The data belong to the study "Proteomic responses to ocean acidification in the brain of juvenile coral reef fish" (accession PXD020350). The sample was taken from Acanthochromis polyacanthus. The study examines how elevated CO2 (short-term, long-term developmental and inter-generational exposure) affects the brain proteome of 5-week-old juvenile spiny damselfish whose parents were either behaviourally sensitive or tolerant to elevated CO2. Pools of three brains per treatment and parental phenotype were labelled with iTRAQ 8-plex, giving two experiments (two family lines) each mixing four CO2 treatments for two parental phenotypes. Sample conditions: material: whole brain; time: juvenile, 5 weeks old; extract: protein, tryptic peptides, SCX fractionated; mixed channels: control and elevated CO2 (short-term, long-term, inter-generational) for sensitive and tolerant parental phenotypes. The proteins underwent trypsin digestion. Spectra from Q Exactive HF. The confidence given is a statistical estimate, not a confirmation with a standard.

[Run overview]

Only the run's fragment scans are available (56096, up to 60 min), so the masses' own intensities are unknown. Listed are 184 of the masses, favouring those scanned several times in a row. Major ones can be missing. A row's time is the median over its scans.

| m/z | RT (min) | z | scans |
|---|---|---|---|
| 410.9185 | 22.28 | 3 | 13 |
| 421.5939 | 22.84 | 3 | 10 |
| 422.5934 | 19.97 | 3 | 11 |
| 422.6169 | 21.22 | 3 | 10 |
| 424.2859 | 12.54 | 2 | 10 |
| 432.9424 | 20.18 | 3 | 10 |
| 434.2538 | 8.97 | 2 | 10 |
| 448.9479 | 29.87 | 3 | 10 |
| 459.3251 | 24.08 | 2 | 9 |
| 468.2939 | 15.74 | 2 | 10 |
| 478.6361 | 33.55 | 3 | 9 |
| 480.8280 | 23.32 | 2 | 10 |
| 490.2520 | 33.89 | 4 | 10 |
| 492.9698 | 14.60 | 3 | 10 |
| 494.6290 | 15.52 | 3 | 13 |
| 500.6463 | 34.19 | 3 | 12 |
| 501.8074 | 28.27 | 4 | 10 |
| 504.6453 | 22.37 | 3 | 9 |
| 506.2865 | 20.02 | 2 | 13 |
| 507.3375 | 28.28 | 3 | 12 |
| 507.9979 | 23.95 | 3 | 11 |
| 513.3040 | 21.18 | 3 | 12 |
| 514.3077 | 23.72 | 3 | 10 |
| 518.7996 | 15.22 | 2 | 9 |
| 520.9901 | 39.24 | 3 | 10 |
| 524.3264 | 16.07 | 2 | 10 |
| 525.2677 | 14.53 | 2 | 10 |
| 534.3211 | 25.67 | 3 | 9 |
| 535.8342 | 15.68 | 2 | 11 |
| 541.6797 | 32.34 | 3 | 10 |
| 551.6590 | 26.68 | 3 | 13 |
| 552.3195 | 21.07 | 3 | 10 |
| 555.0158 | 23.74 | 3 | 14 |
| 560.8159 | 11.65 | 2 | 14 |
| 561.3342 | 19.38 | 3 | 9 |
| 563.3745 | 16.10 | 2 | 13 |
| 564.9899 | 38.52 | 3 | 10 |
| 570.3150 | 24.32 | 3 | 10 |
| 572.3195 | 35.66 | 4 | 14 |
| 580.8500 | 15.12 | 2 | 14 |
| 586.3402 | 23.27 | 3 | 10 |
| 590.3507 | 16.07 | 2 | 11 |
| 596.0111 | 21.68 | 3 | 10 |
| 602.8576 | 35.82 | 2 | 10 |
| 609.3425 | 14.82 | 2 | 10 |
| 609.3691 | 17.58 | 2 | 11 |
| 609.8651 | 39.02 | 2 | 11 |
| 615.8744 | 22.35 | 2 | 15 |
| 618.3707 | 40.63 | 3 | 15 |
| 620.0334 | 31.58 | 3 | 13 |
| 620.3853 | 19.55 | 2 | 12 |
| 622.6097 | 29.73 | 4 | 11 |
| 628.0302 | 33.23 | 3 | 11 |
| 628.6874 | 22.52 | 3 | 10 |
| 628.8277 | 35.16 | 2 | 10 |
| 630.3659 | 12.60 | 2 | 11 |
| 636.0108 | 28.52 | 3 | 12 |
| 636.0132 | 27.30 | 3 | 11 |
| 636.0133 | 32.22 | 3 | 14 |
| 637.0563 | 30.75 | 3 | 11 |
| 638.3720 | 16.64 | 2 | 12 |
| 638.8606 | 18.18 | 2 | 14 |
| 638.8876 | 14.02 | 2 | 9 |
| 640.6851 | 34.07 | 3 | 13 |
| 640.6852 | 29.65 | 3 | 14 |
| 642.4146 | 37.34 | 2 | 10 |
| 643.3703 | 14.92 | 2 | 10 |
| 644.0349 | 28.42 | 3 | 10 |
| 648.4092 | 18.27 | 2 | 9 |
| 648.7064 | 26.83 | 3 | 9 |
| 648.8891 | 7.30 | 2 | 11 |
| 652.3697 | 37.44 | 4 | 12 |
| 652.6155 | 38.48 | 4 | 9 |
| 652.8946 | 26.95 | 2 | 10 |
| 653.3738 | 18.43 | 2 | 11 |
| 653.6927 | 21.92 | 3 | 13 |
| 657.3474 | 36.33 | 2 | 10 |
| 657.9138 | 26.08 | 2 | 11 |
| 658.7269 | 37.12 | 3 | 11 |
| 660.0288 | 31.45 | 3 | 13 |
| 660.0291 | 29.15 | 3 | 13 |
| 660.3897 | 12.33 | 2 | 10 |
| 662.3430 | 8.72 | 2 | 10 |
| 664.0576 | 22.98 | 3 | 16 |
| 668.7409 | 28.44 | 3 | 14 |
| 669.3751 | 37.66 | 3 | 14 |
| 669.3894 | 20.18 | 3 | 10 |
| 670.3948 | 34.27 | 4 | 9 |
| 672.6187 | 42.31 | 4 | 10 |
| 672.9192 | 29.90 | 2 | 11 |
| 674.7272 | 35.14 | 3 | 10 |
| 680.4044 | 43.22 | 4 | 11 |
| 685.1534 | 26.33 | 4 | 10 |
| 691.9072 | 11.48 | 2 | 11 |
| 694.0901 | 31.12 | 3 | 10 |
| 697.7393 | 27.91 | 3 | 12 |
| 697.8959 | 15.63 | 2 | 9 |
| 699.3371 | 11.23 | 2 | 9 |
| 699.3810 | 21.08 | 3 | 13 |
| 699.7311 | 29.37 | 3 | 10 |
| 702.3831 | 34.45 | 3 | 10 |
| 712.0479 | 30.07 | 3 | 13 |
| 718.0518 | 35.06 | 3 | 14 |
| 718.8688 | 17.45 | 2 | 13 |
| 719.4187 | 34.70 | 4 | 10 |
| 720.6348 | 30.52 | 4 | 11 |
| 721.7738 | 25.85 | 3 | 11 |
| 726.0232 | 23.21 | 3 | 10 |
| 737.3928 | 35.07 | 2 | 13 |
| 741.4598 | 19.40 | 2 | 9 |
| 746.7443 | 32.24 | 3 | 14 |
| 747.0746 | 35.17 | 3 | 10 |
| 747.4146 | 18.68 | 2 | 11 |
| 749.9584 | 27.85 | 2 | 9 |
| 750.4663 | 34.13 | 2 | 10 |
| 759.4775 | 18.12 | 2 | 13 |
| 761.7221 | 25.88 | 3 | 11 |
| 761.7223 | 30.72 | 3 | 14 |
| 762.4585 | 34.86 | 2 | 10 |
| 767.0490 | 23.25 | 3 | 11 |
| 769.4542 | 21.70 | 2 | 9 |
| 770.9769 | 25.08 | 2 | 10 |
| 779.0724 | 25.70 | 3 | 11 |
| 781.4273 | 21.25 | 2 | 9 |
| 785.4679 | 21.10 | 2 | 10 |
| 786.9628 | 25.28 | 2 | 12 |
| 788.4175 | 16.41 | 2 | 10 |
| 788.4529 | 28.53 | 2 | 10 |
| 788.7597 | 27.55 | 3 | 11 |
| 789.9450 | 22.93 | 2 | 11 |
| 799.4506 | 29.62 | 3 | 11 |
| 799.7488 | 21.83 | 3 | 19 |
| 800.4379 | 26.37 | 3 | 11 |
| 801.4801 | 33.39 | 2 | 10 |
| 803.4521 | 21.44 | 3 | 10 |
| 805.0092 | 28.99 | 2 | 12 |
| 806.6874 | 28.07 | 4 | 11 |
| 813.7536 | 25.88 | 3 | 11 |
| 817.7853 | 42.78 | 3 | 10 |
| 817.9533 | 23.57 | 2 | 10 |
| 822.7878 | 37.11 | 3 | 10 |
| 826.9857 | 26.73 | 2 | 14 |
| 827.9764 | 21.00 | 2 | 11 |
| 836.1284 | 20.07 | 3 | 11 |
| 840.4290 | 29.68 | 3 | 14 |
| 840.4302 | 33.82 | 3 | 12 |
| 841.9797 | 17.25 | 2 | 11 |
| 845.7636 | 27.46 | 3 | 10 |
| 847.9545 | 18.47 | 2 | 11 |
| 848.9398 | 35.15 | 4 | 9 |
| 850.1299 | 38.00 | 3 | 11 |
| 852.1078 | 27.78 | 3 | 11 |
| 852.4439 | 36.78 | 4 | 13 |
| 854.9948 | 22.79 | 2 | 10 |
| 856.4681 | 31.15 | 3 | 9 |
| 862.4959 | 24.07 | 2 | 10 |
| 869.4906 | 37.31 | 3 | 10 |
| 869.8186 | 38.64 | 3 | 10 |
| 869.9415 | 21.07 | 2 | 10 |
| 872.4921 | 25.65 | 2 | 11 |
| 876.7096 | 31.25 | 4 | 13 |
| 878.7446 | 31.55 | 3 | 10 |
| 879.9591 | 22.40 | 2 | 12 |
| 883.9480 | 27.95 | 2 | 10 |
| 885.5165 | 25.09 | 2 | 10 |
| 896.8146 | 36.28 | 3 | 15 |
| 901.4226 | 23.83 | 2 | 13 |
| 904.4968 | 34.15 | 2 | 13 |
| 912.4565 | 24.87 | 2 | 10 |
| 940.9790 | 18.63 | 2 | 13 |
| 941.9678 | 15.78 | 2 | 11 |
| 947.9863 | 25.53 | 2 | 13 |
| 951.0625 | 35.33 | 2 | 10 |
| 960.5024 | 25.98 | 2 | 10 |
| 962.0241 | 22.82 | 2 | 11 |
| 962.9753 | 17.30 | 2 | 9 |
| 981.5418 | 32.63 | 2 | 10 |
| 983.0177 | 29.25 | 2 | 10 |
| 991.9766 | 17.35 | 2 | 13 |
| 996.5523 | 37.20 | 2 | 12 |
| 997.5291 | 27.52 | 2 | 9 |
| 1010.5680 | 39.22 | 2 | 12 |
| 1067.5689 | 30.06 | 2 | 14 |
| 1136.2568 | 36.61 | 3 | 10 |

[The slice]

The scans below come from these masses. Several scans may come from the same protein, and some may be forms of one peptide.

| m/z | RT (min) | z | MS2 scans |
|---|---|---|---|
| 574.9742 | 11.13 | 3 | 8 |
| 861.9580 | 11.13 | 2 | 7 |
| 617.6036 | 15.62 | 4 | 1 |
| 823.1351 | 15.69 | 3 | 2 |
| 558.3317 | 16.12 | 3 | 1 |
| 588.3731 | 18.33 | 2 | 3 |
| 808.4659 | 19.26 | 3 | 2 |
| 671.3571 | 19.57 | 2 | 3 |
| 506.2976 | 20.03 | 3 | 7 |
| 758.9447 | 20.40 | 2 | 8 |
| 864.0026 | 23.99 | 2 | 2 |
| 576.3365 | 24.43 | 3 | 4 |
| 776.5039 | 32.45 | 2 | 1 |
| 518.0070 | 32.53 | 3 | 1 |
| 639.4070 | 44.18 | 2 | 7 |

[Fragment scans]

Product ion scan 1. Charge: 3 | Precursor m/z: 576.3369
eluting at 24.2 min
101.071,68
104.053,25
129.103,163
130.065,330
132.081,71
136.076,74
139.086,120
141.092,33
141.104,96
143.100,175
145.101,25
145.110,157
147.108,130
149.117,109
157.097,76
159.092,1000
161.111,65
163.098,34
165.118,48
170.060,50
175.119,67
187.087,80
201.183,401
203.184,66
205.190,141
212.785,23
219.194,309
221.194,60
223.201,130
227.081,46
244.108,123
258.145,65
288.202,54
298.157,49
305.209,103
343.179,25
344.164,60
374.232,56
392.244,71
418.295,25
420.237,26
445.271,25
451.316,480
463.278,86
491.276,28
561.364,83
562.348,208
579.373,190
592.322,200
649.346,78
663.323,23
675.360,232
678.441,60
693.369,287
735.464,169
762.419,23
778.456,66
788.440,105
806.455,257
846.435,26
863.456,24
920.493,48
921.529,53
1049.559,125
Fragment annotation: 101.071 = imm(Q); 129.103 = int. GV-CO; 157.097 = int. GV; 159.092 = imm(W); 244.108 = int. WG; 305.209 = whole tag; 392.244 = b1; 445.271 = b2-H2O; 451.316 = y1; 463.278 = b2; 561.364 = y2-H2O; 562.348 = y2-NH3; 579.373 = y2; 592.322 = b3; 675.360 = b4-H2O; 678.441 = y3; 693.369 = b4; 735.464 = y4; 778.456 = a5; 788.440 = b5-H2O; 806.455 = b5; 1049.559 = b7
Interpretation: (itraq8)-SAETLWGVQK(itraq8) (very high, 99%)
Source protein: L-lactate dehydrogenase (A0A3Q1FSK0)

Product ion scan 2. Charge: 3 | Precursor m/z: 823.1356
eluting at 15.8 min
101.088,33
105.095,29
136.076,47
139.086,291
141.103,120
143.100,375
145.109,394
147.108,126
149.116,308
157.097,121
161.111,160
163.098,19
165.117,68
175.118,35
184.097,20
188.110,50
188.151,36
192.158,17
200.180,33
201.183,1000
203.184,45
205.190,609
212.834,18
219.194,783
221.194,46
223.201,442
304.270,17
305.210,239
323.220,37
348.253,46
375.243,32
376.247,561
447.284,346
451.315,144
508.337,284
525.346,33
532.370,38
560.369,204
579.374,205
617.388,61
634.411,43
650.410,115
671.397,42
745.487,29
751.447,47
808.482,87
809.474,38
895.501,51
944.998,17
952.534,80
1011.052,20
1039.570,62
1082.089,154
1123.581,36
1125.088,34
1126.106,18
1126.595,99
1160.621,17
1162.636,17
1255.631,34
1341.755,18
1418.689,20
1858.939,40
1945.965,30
Fragment annotation: 136.076 = imm(Y); 305.210 = whole tag; 348.253 = a1; 376.247 = b1; 447.284 = b2; 451.315 = y1; 508.337 = y2; 525.346 = b5++; 532.370 = a3; 560.369 = b3; 579.374 = y3; 617.388 = b4; 650.410 = y4; 671.397 = b7++; 751.447 = y5; 808.482 = y6; 895.501 = y7; 944.998 = b14++; 952.534 = y8; 1011.052 = y15++; 1039.570 = y9; 1126.595 = y10; 1255.631 = y11; 1418.689 = y12
Interpretation: (itraq8)-AALGK(itraq8)YESSGSGTAAGK(itraq8) (very high, 99%)
Source protein: Fructose-bisphosphate aldolase (A0A3Q1ERN4)

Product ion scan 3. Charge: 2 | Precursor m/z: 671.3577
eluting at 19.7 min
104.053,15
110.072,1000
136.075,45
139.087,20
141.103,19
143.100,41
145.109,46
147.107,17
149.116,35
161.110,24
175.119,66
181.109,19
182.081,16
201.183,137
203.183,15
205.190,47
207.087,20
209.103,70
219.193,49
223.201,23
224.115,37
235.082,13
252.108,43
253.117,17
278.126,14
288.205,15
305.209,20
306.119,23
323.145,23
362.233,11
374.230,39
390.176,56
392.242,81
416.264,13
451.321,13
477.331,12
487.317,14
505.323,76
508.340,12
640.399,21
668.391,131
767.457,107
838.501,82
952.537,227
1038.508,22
Fragment annotation: 110.072 = imm(H); 136.075 = imm(Y); 181.109 = int. HA-CO; 182.081 = y1; 209.103 = int. HA; 224.115 = int. NH-CO; 252.108 = int. NH; 253.117 = y2; 305.209 = whole tag; 323.145 = int. ANH; 390.176 = y3; 392.242 = b1; 477.331 = a2; 487.317 = b2-H2O; 505.323 = b2; 640.399 = a3; 668.391 = b3; 767.457 = b4; 838.501 = b5; 952.537 = b6
Interpretation: (itraq8)-SLYVANHAY (very high, 99%)
Source protein: Fructose-bisphosphate aldolase (A0A3Q1ERN4)

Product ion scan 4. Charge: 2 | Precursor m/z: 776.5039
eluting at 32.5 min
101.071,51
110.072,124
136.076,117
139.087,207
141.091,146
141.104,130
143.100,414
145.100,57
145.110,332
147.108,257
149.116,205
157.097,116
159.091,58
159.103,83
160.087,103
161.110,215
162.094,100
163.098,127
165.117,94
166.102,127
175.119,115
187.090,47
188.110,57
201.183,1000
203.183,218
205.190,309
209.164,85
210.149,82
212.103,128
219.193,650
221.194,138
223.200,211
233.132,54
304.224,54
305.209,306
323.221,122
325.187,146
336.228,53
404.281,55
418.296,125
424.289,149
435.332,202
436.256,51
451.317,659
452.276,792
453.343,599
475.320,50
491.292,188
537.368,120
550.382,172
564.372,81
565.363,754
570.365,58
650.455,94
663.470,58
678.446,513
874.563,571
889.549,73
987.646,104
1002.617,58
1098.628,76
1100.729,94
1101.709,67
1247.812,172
Fragment annotation: 305.209 = whole tag; 325.187 = int. IPN; 424.289 = a1; 451.317 = y1; 452.276 = b1; 537.368 = a2; 550.382 = y2; 565.363 = b2; 650.455 = a3; 663.470 = y3; 678.446 = b3; 874.563 = y5; 889.549 = b5; 987.646 = y6; 1002.617 = b6; 1100.729 = y7; 1101.709 = b7
Interpretation: (itraq8)-FIIPNIVK(itraq8) (very high, 99%)
Source protein: L-lactate dehydrogenase (A0A3Q1FSK0)

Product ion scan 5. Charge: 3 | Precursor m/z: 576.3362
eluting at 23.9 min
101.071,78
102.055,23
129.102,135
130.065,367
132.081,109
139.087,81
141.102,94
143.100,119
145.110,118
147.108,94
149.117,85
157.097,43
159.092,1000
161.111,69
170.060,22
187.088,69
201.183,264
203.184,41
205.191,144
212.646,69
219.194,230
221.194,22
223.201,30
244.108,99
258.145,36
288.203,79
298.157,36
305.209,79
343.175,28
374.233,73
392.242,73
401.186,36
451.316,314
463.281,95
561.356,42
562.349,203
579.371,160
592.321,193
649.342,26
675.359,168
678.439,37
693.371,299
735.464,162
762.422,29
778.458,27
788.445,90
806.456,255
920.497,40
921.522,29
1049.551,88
The same precursor as scan 1 and at about the same time. Recurring here: that scan's b3, b4, b5, b7, y1, y2, y3 and y4.
Fragment annotation: 101.071 = imm(Q); 102.055 = imm(E); 129.102 = int. GV-CO; 157.097 = int. GV; 159.092 = imm(W); 244.108 = int. WG; 305.209 = whole tag; 343.175 = int. WGV; 392.242 = b1; 451.316 = y1; 463.281 = b2; 562.349 = y2-NH3; 579.371 = y2; 592.321 = b3; 675.359 = b4-H2O; 678.439 = y3; 693.371 = b4; 735.464 = y4; 778.458 = a5; 788.445 = b5-H2O; 806.456 = b5; 1049.551 = b7
Interpretation: (itraq8)-SAETLWGVQK(itraq8) (very high, 99%)
Source protein: L-lactate dehydrogenase (A0A3Q1FSK0)

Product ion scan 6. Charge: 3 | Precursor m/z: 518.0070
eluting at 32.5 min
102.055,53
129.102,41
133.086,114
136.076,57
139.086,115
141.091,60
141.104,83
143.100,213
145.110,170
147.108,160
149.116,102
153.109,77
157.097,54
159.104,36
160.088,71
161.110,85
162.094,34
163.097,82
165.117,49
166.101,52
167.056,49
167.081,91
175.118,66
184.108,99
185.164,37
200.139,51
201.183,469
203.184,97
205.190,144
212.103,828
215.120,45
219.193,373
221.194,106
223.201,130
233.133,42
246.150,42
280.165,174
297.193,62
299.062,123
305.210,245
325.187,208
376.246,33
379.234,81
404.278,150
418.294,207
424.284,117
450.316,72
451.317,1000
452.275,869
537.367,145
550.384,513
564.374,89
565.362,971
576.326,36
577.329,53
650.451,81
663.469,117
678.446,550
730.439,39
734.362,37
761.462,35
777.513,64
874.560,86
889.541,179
Same neutral mass as scan 4, in a different charge state and at about the same time. Recurring here: that scan's b1, b2, b3, b5, y1, y2, y3 and y5.
Fragment annotation: 184.108 = int. PN-CO; 212.103 = int. PN; 305.210 = whole tag; 325.187 = int. IPN; 424.284 = a1; 451.317 = y1; 452.275 = b1; 537.367 = a2; 550.384 = y2; 565.362 = b2; 650.451 = a3; 663.469 = y3; 678.446 = b3; 777.513 = y4; 874.560 = y5; 889.541 = b5
Interpretation: (itraq8)-FIIPNIVK(itraq8) (very high, 99%)
Source protein: L-lactate dehydrogenase (A0A3Q1FSK0)

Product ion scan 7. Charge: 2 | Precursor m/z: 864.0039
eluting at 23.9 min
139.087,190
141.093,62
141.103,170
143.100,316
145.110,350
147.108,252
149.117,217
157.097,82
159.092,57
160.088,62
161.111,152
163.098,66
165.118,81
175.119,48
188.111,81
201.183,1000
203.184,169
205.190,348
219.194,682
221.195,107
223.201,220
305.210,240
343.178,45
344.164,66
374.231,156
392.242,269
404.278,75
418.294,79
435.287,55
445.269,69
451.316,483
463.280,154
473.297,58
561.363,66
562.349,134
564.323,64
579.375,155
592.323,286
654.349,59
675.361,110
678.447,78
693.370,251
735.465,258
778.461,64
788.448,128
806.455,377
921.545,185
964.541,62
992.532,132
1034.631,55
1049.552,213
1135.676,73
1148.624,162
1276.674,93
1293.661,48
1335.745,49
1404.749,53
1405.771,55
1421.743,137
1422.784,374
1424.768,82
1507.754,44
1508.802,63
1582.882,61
Same neutral mass as scan 1, at another charge and at about the same time. Recurring here: scan 1's b3, b4, b5, b7, y1, y2, y3 and y4.
Fragment annotation: 159.092 = imm(W); 305.210 = whole tag; 343.178 = int. WGV; 392.242 = b1; 435.287 = a2; 445.269 = b2-H2O; 451.316 = y1; 463.280 = b2; 561.363 = y2-H2O; 562.349 = y2-NH3; 564.323 = a3; 579.375 = y2; 592.323 = b3; 675.361 = b4-H2O; 678.447 = y3; 693.370 = b4; 735.465 = y4; 778.461 = a5; 788.448 = b5-H2O; 806.455 = b5; 921.545 = y5; 964.541 = a6; 992.532 = b6; 1034.631 = y6; 1049.552 = b7; 1135.676 = y7; 1148.624 = b8; 1276.674 = b9; 1335.745 = y9
Interpretation: (itraq8)-SAETLWGVQK(itraq8) (very high, 99%)
Source protein: L-lactate dehydrogenase (A0A3Q1FSK0)

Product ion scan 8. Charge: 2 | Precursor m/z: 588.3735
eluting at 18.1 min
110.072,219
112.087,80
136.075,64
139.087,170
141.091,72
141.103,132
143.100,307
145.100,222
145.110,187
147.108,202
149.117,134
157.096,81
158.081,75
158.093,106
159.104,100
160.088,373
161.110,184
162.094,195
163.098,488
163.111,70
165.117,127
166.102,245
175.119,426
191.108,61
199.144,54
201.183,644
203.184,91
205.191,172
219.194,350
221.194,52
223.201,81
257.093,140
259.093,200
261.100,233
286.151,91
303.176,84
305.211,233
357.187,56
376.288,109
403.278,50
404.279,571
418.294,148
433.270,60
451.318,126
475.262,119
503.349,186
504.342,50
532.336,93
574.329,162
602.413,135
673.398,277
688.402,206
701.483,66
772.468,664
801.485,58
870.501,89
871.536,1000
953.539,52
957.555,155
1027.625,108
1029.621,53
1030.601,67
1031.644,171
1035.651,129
Fragment annotation: 112.087 = imm(R-NH3); 158.093 = y1-NH3; 175.119 = y1; 286.151 = y3-NH3; 303.176 = y3; 305.211 = whole tag; 357.187 = y4-NH3; 376.288 = a1; 404.279 = b1; 475.262 = y5; 503.349 = b2; 574.329 = y6; 602.413 = b3; 673.398 = y7; 701.483 = b4; 772.468 = y8
Interpretation: (itraq8)-VVVVTAGAR (very high, 99%)
Source protein: L-lactate dehydrogenase (A0A3Q1FSK0)

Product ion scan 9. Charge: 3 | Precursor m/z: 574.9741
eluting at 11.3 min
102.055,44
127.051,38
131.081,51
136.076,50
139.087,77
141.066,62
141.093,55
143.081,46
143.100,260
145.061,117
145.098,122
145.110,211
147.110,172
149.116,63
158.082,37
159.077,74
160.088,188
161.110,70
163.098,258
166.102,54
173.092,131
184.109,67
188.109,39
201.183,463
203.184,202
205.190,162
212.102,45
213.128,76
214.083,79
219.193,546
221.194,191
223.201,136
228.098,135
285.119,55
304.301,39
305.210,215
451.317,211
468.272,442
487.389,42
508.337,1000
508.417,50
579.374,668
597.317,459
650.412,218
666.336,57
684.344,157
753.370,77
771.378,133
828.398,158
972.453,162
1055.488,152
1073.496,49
Against scan 2, the neutral mass is about 744.48 Da lighter. Shared peaks include that scan's y1, y2, y3 and y4.
Fragment annotation: 102.055 = imm(E); 127.051 = int. SG-H2O; 131.081 = int. GT-CO; 136.076 = imm(Y); 141.066 = int. GT-H2O; 143.081 = int. AA; 145.061 = int. SG; 145.098 = int. TA-CO; 159.077 = int. GT; 173.092 = int. TA; 305.210 = whole tag; 451.317 = y1; 468.272 = b1; 508.337 = y2; 579.374 = y3; 597.317 = b2; 650.412 = y4; 666.336 = b3-H2O; 684.344 = b3; 753.370 = b4-H2O; 771.378 = b4; 828.398 = b5; 972.453 = b7; 1055.488 = b8-H2O; 1073.496 = b8
Interpretation: (itraq8)-YESSGSGTAAGK(itraq8) (very high, 99%)
Source protein: Fructose-bisphosphate aldolase (A0A3Q1ERN4)

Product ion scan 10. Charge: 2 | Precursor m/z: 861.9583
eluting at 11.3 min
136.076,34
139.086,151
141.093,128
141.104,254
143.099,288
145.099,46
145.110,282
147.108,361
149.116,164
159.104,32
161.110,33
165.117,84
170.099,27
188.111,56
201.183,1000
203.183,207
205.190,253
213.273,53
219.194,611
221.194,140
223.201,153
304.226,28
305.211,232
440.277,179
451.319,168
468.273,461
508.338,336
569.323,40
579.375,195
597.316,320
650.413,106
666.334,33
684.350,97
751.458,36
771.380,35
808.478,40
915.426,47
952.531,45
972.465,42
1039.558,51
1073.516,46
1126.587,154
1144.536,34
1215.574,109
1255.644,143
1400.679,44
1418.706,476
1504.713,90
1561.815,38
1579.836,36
Same neutral mass as scan 9, at another charge and at about the same time. Recurring here: that scan's b3, b4, b7, b8, y1, y2, y3 and y4.
Fragment annotation: 136.076 = imm(Y); 305.211 = whole tag; 440.277 = a1; 451.319 = y1; 468.273 = b1; 508.338 = y2; 569.323 = a2; 579.375 = y3; 597.316 = b2; 650.413 = y4; 666.334 = b3-H2O; 684.350 = b3; 751.458 = y5; 771.380 = b4; 808.478 = y6; 915.426 = b6; 952.531 = y8; 972.465 = b7; 1039.558 = y9; 1073.516 = b8; 1126.587 = y10; 1144.536 = b9; 1215.574 = b10; 1255.644 = y11
Interpretation: (itraq8)-YESSGSGTAAGK(itraq8) (very high, 99%)
Source protein: Fructose-bisphosphate aldolase (A0A3Q1ERN4)

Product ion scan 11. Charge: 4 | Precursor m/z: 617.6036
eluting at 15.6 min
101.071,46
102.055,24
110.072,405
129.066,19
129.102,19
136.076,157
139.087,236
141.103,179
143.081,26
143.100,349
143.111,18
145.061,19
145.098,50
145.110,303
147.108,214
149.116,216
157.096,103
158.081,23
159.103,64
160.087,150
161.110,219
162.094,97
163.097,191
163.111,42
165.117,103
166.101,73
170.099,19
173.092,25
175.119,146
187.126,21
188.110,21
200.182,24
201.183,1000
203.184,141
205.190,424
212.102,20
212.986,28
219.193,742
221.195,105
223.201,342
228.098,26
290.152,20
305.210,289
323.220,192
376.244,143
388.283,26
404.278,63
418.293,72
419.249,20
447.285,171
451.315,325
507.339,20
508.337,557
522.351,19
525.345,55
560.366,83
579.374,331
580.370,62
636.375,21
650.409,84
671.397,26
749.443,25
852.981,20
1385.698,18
The same neutral mass as scan 2, in a different charge state and at about the same time. Recurring here: that scan's b2, b3, b5++, b7++, y1, y2, y3 and y4.
Fragment annotation: 102.055 = imm(E); 136.076 = imm(Y); 305.210 = whole tag; 376.244 = b1; 447.285 = b2; 451.315 = y1; 508.337 = y2; 525.345 = b5++; 560.366 = b3; 579.374 = y3; 650.409 = y4; 671.397 = b7++
Interpretation: (itraq8)-AALGK(itraq8)YESSGSGTAAGK(itraq8) (very high, 99%)
Source protein: Fructose-bisphosphate aldolase (A0A3Q1ERN4)

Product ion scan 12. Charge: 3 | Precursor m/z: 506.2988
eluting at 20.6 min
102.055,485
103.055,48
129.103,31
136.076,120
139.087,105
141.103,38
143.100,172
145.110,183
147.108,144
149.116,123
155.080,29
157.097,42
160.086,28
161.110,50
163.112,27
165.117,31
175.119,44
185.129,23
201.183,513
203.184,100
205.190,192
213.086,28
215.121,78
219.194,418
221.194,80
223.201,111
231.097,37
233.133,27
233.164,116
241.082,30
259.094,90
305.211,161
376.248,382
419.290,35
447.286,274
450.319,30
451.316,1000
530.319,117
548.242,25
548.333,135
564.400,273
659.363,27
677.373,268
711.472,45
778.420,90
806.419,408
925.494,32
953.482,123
Fragment annotation: 102.055 = imm(E); 213.086 = int. TE-H2O; 231.097 = int. TE; 241.082 = int. EE-H2O; 259.094 = int. EE; 305.211 = whole tag; 376.248 = b1; 419.290 = a2; 447.286 = b2; 451.316 = y1; 530.319 = b3-H2O; 548.333 = b3; 564.400 = y2; 659.363 = b4-H2O; 677.373 = b4; 711.472 = y3; 778.420 = a5; 806.419 = b5; 925.494 = a6; 953.482 = b6
Interpretation: (itraq8)-AATEEFIK(itraq8) (very high, 99%)
Source protein: Fructose-bisphosphate aldolase (A0A3Q1ERN4)

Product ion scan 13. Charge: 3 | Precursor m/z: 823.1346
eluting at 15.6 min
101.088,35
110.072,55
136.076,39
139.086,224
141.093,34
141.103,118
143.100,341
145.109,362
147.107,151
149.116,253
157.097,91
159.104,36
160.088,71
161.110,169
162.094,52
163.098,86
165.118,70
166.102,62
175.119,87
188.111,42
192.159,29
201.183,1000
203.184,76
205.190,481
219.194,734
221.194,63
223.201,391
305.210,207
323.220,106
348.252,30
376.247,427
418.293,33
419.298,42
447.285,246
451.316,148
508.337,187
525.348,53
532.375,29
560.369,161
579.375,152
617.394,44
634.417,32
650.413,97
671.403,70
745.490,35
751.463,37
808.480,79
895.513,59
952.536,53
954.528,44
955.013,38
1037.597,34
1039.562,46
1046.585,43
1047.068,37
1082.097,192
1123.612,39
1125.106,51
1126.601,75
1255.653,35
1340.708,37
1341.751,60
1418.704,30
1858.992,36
The same precursor as scan 2 and at about the same time. Recurring here: scan 2's y5, y6, y7, y8, y9, y10, y11 and y12.
Fragment annotation: 136.076 = imm(Y); 305.210 = whole tag; 348.252 = a1; 376.247 = b1; 419.298 = a2; 447.285 = b2; 451.316 = y1; 508.337 = y2; 525.348 = b5++; 532.375 = a3; 560.369 = b3; 579.375 = y3; 617.394 = b4; 650.413 = y4; 671.403 = b7++; 751.463 = y5; 808.480 = y6; 895.513 = y7; 952.536 = y8; 954.528 = y14++; 1039.562 = y9; 1046.585 = y16++; 1126.601 = y10; 1255.653 = y11; 1418.704 = y12
Interpretation: (itraq8)-AALGK(itraq8)YESSGSGTAAGK(itraq8) (very high, 99%)
Source protein: Fructose-bisphosphate aldolase (A0A3Q1ERN4)

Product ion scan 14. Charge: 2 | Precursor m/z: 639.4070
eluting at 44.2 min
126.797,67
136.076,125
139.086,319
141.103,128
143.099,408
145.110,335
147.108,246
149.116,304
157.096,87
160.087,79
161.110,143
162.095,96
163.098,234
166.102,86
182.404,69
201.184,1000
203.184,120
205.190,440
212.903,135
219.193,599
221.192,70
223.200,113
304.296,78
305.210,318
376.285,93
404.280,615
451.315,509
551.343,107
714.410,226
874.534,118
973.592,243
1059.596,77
Fragment annotation: no assignments
Interpretation: unassigned

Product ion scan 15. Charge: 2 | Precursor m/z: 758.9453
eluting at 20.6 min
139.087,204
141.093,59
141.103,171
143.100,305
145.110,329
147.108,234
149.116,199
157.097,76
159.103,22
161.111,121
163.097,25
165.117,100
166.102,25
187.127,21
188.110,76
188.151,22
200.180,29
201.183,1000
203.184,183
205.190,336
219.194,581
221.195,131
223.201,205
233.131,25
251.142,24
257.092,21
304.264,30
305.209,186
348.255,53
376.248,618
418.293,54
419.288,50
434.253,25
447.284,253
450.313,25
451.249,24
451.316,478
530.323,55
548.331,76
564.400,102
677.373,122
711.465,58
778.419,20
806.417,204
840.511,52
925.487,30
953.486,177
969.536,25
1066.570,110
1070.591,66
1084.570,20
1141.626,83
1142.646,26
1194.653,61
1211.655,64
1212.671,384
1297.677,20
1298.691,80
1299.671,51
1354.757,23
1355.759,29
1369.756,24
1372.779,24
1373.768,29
The same neutral mass as scan 12, at another charge and at about the same time. Recurring here: that scan's b2, b3, b4, b5, b6, y1, y2 and y3.
Fragment annotation: 305.209 = whole tag; 348.255 = a1; 376.248 = b1; 419.288 = a2; 447.284 = b2; 451.316 = y1; 530.323 = b3-H2O; 548.331 = b3; 564.400 = y2; 677.373 = b4; 711.465 = y3; 778.419 = a5; 806.417 = b5; 840.511 = y4; 925.487 = a6; 953.486 = b6; 1066.570 = b7; 1070.591 = y6; 1141.626 = y7
Interpretation: (itraq8)-AATEEFIK(itraq8) (very high, 99%)
Source protein: Fructose-bisphosphate aldolase (A0A3Q1ERN4)

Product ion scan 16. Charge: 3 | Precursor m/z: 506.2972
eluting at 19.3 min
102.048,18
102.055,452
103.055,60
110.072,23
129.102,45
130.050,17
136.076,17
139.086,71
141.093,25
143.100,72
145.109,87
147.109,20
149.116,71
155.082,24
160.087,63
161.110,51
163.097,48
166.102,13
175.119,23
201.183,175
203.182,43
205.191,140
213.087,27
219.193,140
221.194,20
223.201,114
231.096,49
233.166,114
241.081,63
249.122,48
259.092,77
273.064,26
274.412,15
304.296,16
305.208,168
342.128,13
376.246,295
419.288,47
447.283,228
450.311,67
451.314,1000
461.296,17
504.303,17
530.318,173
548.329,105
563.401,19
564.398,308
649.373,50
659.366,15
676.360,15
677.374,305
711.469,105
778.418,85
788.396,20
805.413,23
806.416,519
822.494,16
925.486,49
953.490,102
The same precursor as scan 12. Recurring here: scan 12's b2, b3, b4, b5, b6, y1, y2 and y3.
Fragment annotation: 102.055 = imm(E); 213.087 = int. TE-H2O; 231.096 = int. TE; 241.081 = int. EE-H2O; 259.092 = int. EE; 376.246 = b1; 419.288 = a2; 447.283 = b2; 451.314 = y1; 530.318 = b3-H2O; 548.329 = b3; 564.398 = y2; 649.373 = a4; 659.366 = b4-H2O; 677.374 = b4; 711.469 = y3; 778.418 = a5; 788.396 = b5-H2O; 806.416 = b5; 822.494 = y4-H2O; 925.486 = a6; 953.490 = b6
Interpretation: (itraq8)-AATEEFIK(itraq8) (very high, 99%)
Source protein: Fructose-bisphosphate aldolase (A0A3Q1ERN4)

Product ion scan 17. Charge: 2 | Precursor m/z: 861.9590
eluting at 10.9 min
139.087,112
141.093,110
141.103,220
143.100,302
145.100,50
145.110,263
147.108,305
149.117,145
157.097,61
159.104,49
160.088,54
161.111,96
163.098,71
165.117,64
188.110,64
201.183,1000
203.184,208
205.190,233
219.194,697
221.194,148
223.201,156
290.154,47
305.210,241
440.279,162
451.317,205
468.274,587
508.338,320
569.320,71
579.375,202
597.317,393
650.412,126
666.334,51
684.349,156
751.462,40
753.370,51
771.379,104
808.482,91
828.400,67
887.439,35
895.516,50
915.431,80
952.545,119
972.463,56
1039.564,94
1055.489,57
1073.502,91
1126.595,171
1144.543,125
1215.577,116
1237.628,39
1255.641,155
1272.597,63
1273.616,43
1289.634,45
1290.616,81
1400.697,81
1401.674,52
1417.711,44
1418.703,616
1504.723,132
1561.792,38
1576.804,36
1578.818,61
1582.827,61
The same precursor as scan 10 and at about the same time. Shared peaks include that scan's y2, y3, y4, y5, y6, y9, y10 and y11.
Fragment annotation: 305.210 = whole tag; 440.279 = a1; 451.317 = y1; 468.274 = b1; 508.338 = y2; 569.320 = a2; 579.375 = y3; 597.317 = b2; 650.412 = y4; 666.334 = b3-H2O; 684.349 = b3; 751.462 = y5; 753.370 = b4-H2O; 771.379 = b4; 808.482 = y6; 828.400 = b5; 887.439 = a6; 895.516 = y7; 915.431 = b6; 972.463 = b7; 1039.564 = y9; 1055.489 = b8-H2O; 1073.502 = b8; 1126.595 = y10; 1144.543 = b9; 1215.577 = b10; 1237.628 = y11-H2O; 1255.641 = y11; 1272.597 = b11
Interpretation: (itraq8)-YESSGSGTAAGK(itraq8) (very high, 99%)
Source protein: Fructose-bisphosphate aldolase (A0A3Q1ERN4)

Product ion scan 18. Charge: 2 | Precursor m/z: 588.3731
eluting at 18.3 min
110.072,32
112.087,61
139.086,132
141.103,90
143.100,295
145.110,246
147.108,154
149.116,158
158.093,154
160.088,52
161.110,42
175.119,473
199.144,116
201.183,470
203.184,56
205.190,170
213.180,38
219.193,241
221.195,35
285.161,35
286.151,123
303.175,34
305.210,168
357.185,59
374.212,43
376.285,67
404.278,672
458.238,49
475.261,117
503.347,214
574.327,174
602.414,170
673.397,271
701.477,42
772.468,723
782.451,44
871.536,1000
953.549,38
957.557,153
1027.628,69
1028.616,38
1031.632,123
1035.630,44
Same precursor as scan 8 and at about the same time. Recurring here: that scan's b3, b4, y1, y3, y5, y6, y7 and y8.
Fragment annotation: 112.087 = imm(R-NH3); 158.093 = y1-NH3; 175.119 = y1; 199.144 = int. VV; 286.151 = y3-NH3; 303.175 = y3; 305.210 = whole tag; 357.185 = y4-NH3; 374.212 = y4; 376.285 = a1; 404.278 = b1; 458.238 = y5-NH3; 475.261 = y5; 503.347 = b2; 574.327 = y6; 602.414 = b3; 673.397 = y7; 701.477 = b4; 772.468 = y8
Interpretation: (itraq8)-VVVVTAGAR (very high, 99%)
Source protein: L-lactate dehydrogenase (A0A3Q1FSK0)

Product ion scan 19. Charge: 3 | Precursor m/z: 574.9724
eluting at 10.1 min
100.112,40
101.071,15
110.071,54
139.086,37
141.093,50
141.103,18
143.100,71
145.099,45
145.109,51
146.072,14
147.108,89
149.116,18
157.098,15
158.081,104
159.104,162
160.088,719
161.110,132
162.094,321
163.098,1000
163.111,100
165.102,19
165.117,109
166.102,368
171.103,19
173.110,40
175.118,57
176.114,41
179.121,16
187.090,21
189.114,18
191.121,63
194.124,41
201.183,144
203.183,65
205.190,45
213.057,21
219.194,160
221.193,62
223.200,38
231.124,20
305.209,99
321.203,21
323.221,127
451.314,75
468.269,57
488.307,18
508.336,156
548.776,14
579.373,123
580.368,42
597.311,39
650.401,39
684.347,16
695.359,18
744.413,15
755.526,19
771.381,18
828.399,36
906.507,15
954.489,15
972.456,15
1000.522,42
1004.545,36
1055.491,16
Same precursor as scan 9. Recurring here: scan 9's b3, b4, b5, b7, y1, y2, y3 and y4.
Fragment annotation: 305.209 = whole tag; 451.314 = y1; 468.269 = b1; 508.336 = y2; 579.373 = y3; 597.311 = b2; 650.401 = y4; 684.347 = b3; 771.381 = b4; 828.399 = b5; 972.456 = b7; 1055.491 = b8-H2O
Interpretation: (itraq8)-YESSGSGTAAGK(itraq8) (high, 90%)
Source protein: Fructose-bisphosphate aldolase (A0A3Q1ERN4)

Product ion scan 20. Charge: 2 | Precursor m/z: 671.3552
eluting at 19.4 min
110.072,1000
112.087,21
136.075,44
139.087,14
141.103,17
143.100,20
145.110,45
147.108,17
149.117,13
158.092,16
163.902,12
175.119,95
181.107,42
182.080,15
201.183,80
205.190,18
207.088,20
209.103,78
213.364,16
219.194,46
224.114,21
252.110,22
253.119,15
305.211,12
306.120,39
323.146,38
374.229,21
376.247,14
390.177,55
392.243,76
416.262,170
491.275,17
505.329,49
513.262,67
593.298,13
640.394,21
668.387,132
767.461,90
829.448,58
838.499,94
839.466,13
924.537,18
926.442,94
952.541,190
Same precursor as scan 3 and at about the same time. Recurring here: scan 3's b2, b3, b4, b5, b6, y1, y2 and y3.
Fragment annotation: 110.072 = imm(H); 136.075 = imm(Y); 181.107 = int. HA-CO; 182.080 = y1; 209.103 = int. HA; 224.114 = int. NH-CO; 252.110 = int. NH; 253.119 = y2; 305.211 = whole tag; 323.146 = int. ANH; 390.177 = y3; 392.243 = b1; 505.329 = b2; 640.394 = a3; 668.387 = b3; 767.461 = b4; 838.499 = b5; 952.541 = b6
Interpretation: (itraq8)-SLYVANHAY (very high, 99%)
Source protein: Fructose-bisphosphate aldolase (A0A3Q1ERN4)

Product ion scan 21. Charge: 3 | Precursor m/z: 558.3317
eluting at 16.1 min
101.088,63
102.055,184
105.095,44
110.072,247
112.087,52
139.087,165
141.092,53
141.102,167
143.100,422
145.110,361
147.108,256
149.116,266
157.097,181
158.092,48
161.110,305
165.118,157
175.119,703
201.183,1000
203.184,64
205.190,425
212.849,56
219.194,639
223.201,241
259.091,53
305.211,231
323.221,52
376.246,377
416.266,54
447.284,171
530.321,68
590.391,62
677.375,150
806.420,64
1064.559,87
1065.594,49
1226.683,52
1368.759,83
Compared with scan 15, the neutral mass is about 156.10 Da heavier. Shared peaks include that scan's b1, b2, b4 and b5. Shifted by that mass: scan 15's y6 to 1226.683 (y7 here).
Fragment annotation: 102.055 = imm(E); 112.087 = imm(R-NH3); 158.092 = y1-NH3; 175.119 = y1; 305.211 = whole tag; 376.246 = b1; 447.284 = b2; 530.321 = b3-H2O; 590.391 = y2-NH3; 677.375 = b4; 806.420 = b5; 1226.683 = y7
Interpretation: (itraq8)-AATEEFIK(itraq8)R (very high, 99%)
Source protein: Fructose-bisphosphate aldolase (A0A3Q1ERN4)

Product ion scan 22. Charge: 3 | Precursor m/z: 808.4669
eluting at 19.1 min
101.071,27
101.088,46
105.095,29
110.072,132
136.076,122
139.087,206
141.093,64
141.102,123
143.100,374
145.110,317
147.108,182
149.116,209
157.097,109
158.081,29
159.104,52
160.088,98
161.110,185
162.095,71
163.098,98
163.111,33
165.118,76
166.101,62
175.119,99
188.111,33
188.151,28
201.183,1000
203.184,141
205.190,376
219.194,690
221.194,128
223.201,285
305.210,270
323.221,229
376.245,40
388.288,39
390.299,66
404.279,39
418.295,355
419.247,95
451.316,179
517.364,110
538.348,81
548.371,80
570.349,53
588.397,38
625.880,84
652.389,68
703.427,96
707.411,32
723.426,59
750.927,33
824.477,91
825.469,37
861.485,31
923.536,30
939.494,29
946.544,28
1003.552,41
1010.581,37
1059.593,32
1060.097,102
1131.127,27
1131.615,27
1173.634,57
Fragment annotation: 136.076 = imm(Y); 305.210 = whole tag; 390.299 = a1; 418.295 = b1; 451.316 = y1; 517.364 = b2; 538.348 = y2; 588.397 = b3; 625.880 = b6++; 652.389 = y3; 703.427 = b4; 707.411 = b7++; 723.426 = y4; 750.927 = b8++; 824.477 = y5; 923.536 = y6; 1003.552 = y13++; 1010.581 = y7; 1173.634 = y8
Interpretation: (itraq8)-IVADK(itraq8)DYSVTANSK(itraq8) (very high, 99%)
Source protein: L-lactate dehydrogenase (A0A3Q1FSK0)

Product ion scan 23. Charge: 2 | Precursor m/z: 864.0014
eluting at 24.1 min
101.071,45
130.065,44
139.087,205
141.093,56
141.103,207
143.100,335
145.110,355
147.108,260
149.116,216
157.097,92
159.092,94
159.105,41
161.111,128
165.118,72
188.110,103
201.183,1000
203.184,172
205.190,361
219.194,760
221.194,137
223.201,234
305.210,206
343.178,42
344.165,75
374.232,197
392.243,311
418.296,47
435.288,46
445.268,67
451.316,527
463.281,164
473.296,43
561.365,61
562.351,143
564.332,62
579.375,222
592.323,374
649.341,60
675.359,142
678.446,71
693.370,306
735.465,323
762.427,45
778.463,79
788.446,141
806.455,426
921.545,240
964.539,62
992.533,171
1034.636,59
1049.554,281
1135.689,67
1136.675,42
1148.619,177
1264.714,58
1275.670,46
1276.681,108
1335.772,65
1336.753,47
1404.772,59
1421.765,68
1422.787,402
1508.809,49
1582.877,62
The same neutral mass as scan 1, in a different charge state and at about the same time. Recurring here: that scan's b3, b4, b5, b7, y1, y2, y3 and y4.
Fragment annotation: 101.071 = imm(Q); 157.097 = int. GV; 159.092 = imm(W); 305.210 = whole tag; 343.178 = int. WGV; 392.243 = b1; 435.288 = a2; 445.268 = b2-H2O; 451.316 = y1; 463.281 = b2; 561.365 = y2-H2O; 562.351 = y2-NH3; 564.332 = a3; 579.375 = y2; 592.323 = b3; 675.359 = b4-H2O; 678.446 = y3; 693.370 = b4; 735.465 = y4; 778.463 = a5; 788.446 = b5-H2O; 806.455 = b5; 921.545 = y5; 964.539 = a6; 992.533 = b6; 1034.636 = y6; 1049.554 = b7; 1148.619 = b8; 1264.714 = y8; 1276.681 = b9
Interpretation: (itraq8)-SAETLWGVQK(itraq8) (very high, 99%)
Source protein: L-lactate dehydrogenase (A0A3Q1FSK0)

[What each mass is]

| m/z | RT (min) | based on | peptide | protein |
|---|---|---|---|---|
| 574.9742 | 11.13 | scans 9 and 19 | (itraq8)-YESSGSGTAAGK(itraq8) | Fructose-bisphosphate aldolase (A0A3Q1ERN4) |
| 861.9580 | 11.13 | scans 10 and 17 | (itraq8)-YESSGSGTAAGK(itraq8) | Fructose-bisphosphate aldolase (A0A3Q1ERN4) |
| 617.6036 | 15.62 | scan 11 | (itraq8)-AALGK(itraq8)YESSGSGTAAGK(itraq8) | Fructose-bisphosphate aldolase (A0A3Q1ERN4) |
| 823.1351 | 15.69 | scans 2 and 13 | (itraq8)-AALGK(itraq8)YESSGSGTAAGK(itraq8) | Fructose-bisphosphate aldolase (A0A3Q1ERN4) |
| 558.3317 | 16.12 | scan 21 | (itraq8)-AATEEFIK(itraq8)R | Fructose-bisphosphate aldolase (A0A3Q1ERN4) |
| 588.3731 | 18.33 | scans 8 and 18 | (itraq8)-VVVVTAGAR | L-lactate dehydrogenase (A0A3Q1FSK0) |
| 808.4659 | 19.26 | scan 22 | (itraq8)-IVADK(itraq8)DYSVTANSK(itraq8) | L-lactate dehydrogenase (A0A3Q1FSK0) |
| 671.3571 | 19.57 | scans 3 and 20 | (itraq8)-SLYVANHAY | Fructose-bisphosphate aldolase (A0A3Q1ERN4) |
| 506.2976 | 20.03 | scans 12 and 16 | (itraq8)-AATEEFIK(itraq8) | Fructose-bisphosphate aldolase (A0A3Q1ERN4) |
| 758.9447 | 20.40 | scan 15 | (itraq8)-AATEEFIK(itraq8) | Fructose-bisphosphate aldolase (A0A3Q1ERN4) |
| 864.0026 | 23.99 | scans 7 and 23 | (itraq8)-SAETLWGVQK(itraq8) | L-lactate dehydrogenase (A0A3Q1FSK0) |
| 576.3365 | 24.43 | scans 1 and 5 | (itraq8)-SAETLWGVQK(itraq8) | L-lactate dehydrogenase (A0A3Q1FSK0) |
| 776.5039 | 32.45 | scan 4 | (itraq8)-FIIPNIVK(itraq8) | L-lactate dehydrogenase (A0A3Q1FSK0) |
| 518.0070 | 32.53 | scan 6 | (itraq8)-FIIPNIVK(itraq8) | L-lactate dehydrogenase (A0A3Q1FSK0) |
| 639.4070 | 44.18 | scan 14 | unlabelled | - |

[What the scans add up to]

- Scans 1, 4, 5, 6, 7, 8, 18, 22 and 23: 4 peptides of L-lactate dehydrogenase (A0A3Q1FSK0). These scans cover residues 77-99, 119-126 and 319-328 of its 332 residues.
- Scans 2, 3, 9, 10, 11, 12, 13, 15, 16, 17, 19, 20 and 21: 5 peptides of Fructose-bisphosphate aldolase (A0A3Q1ERN4). These scans cover residues 323-331 and 338-363 of its 363 residues.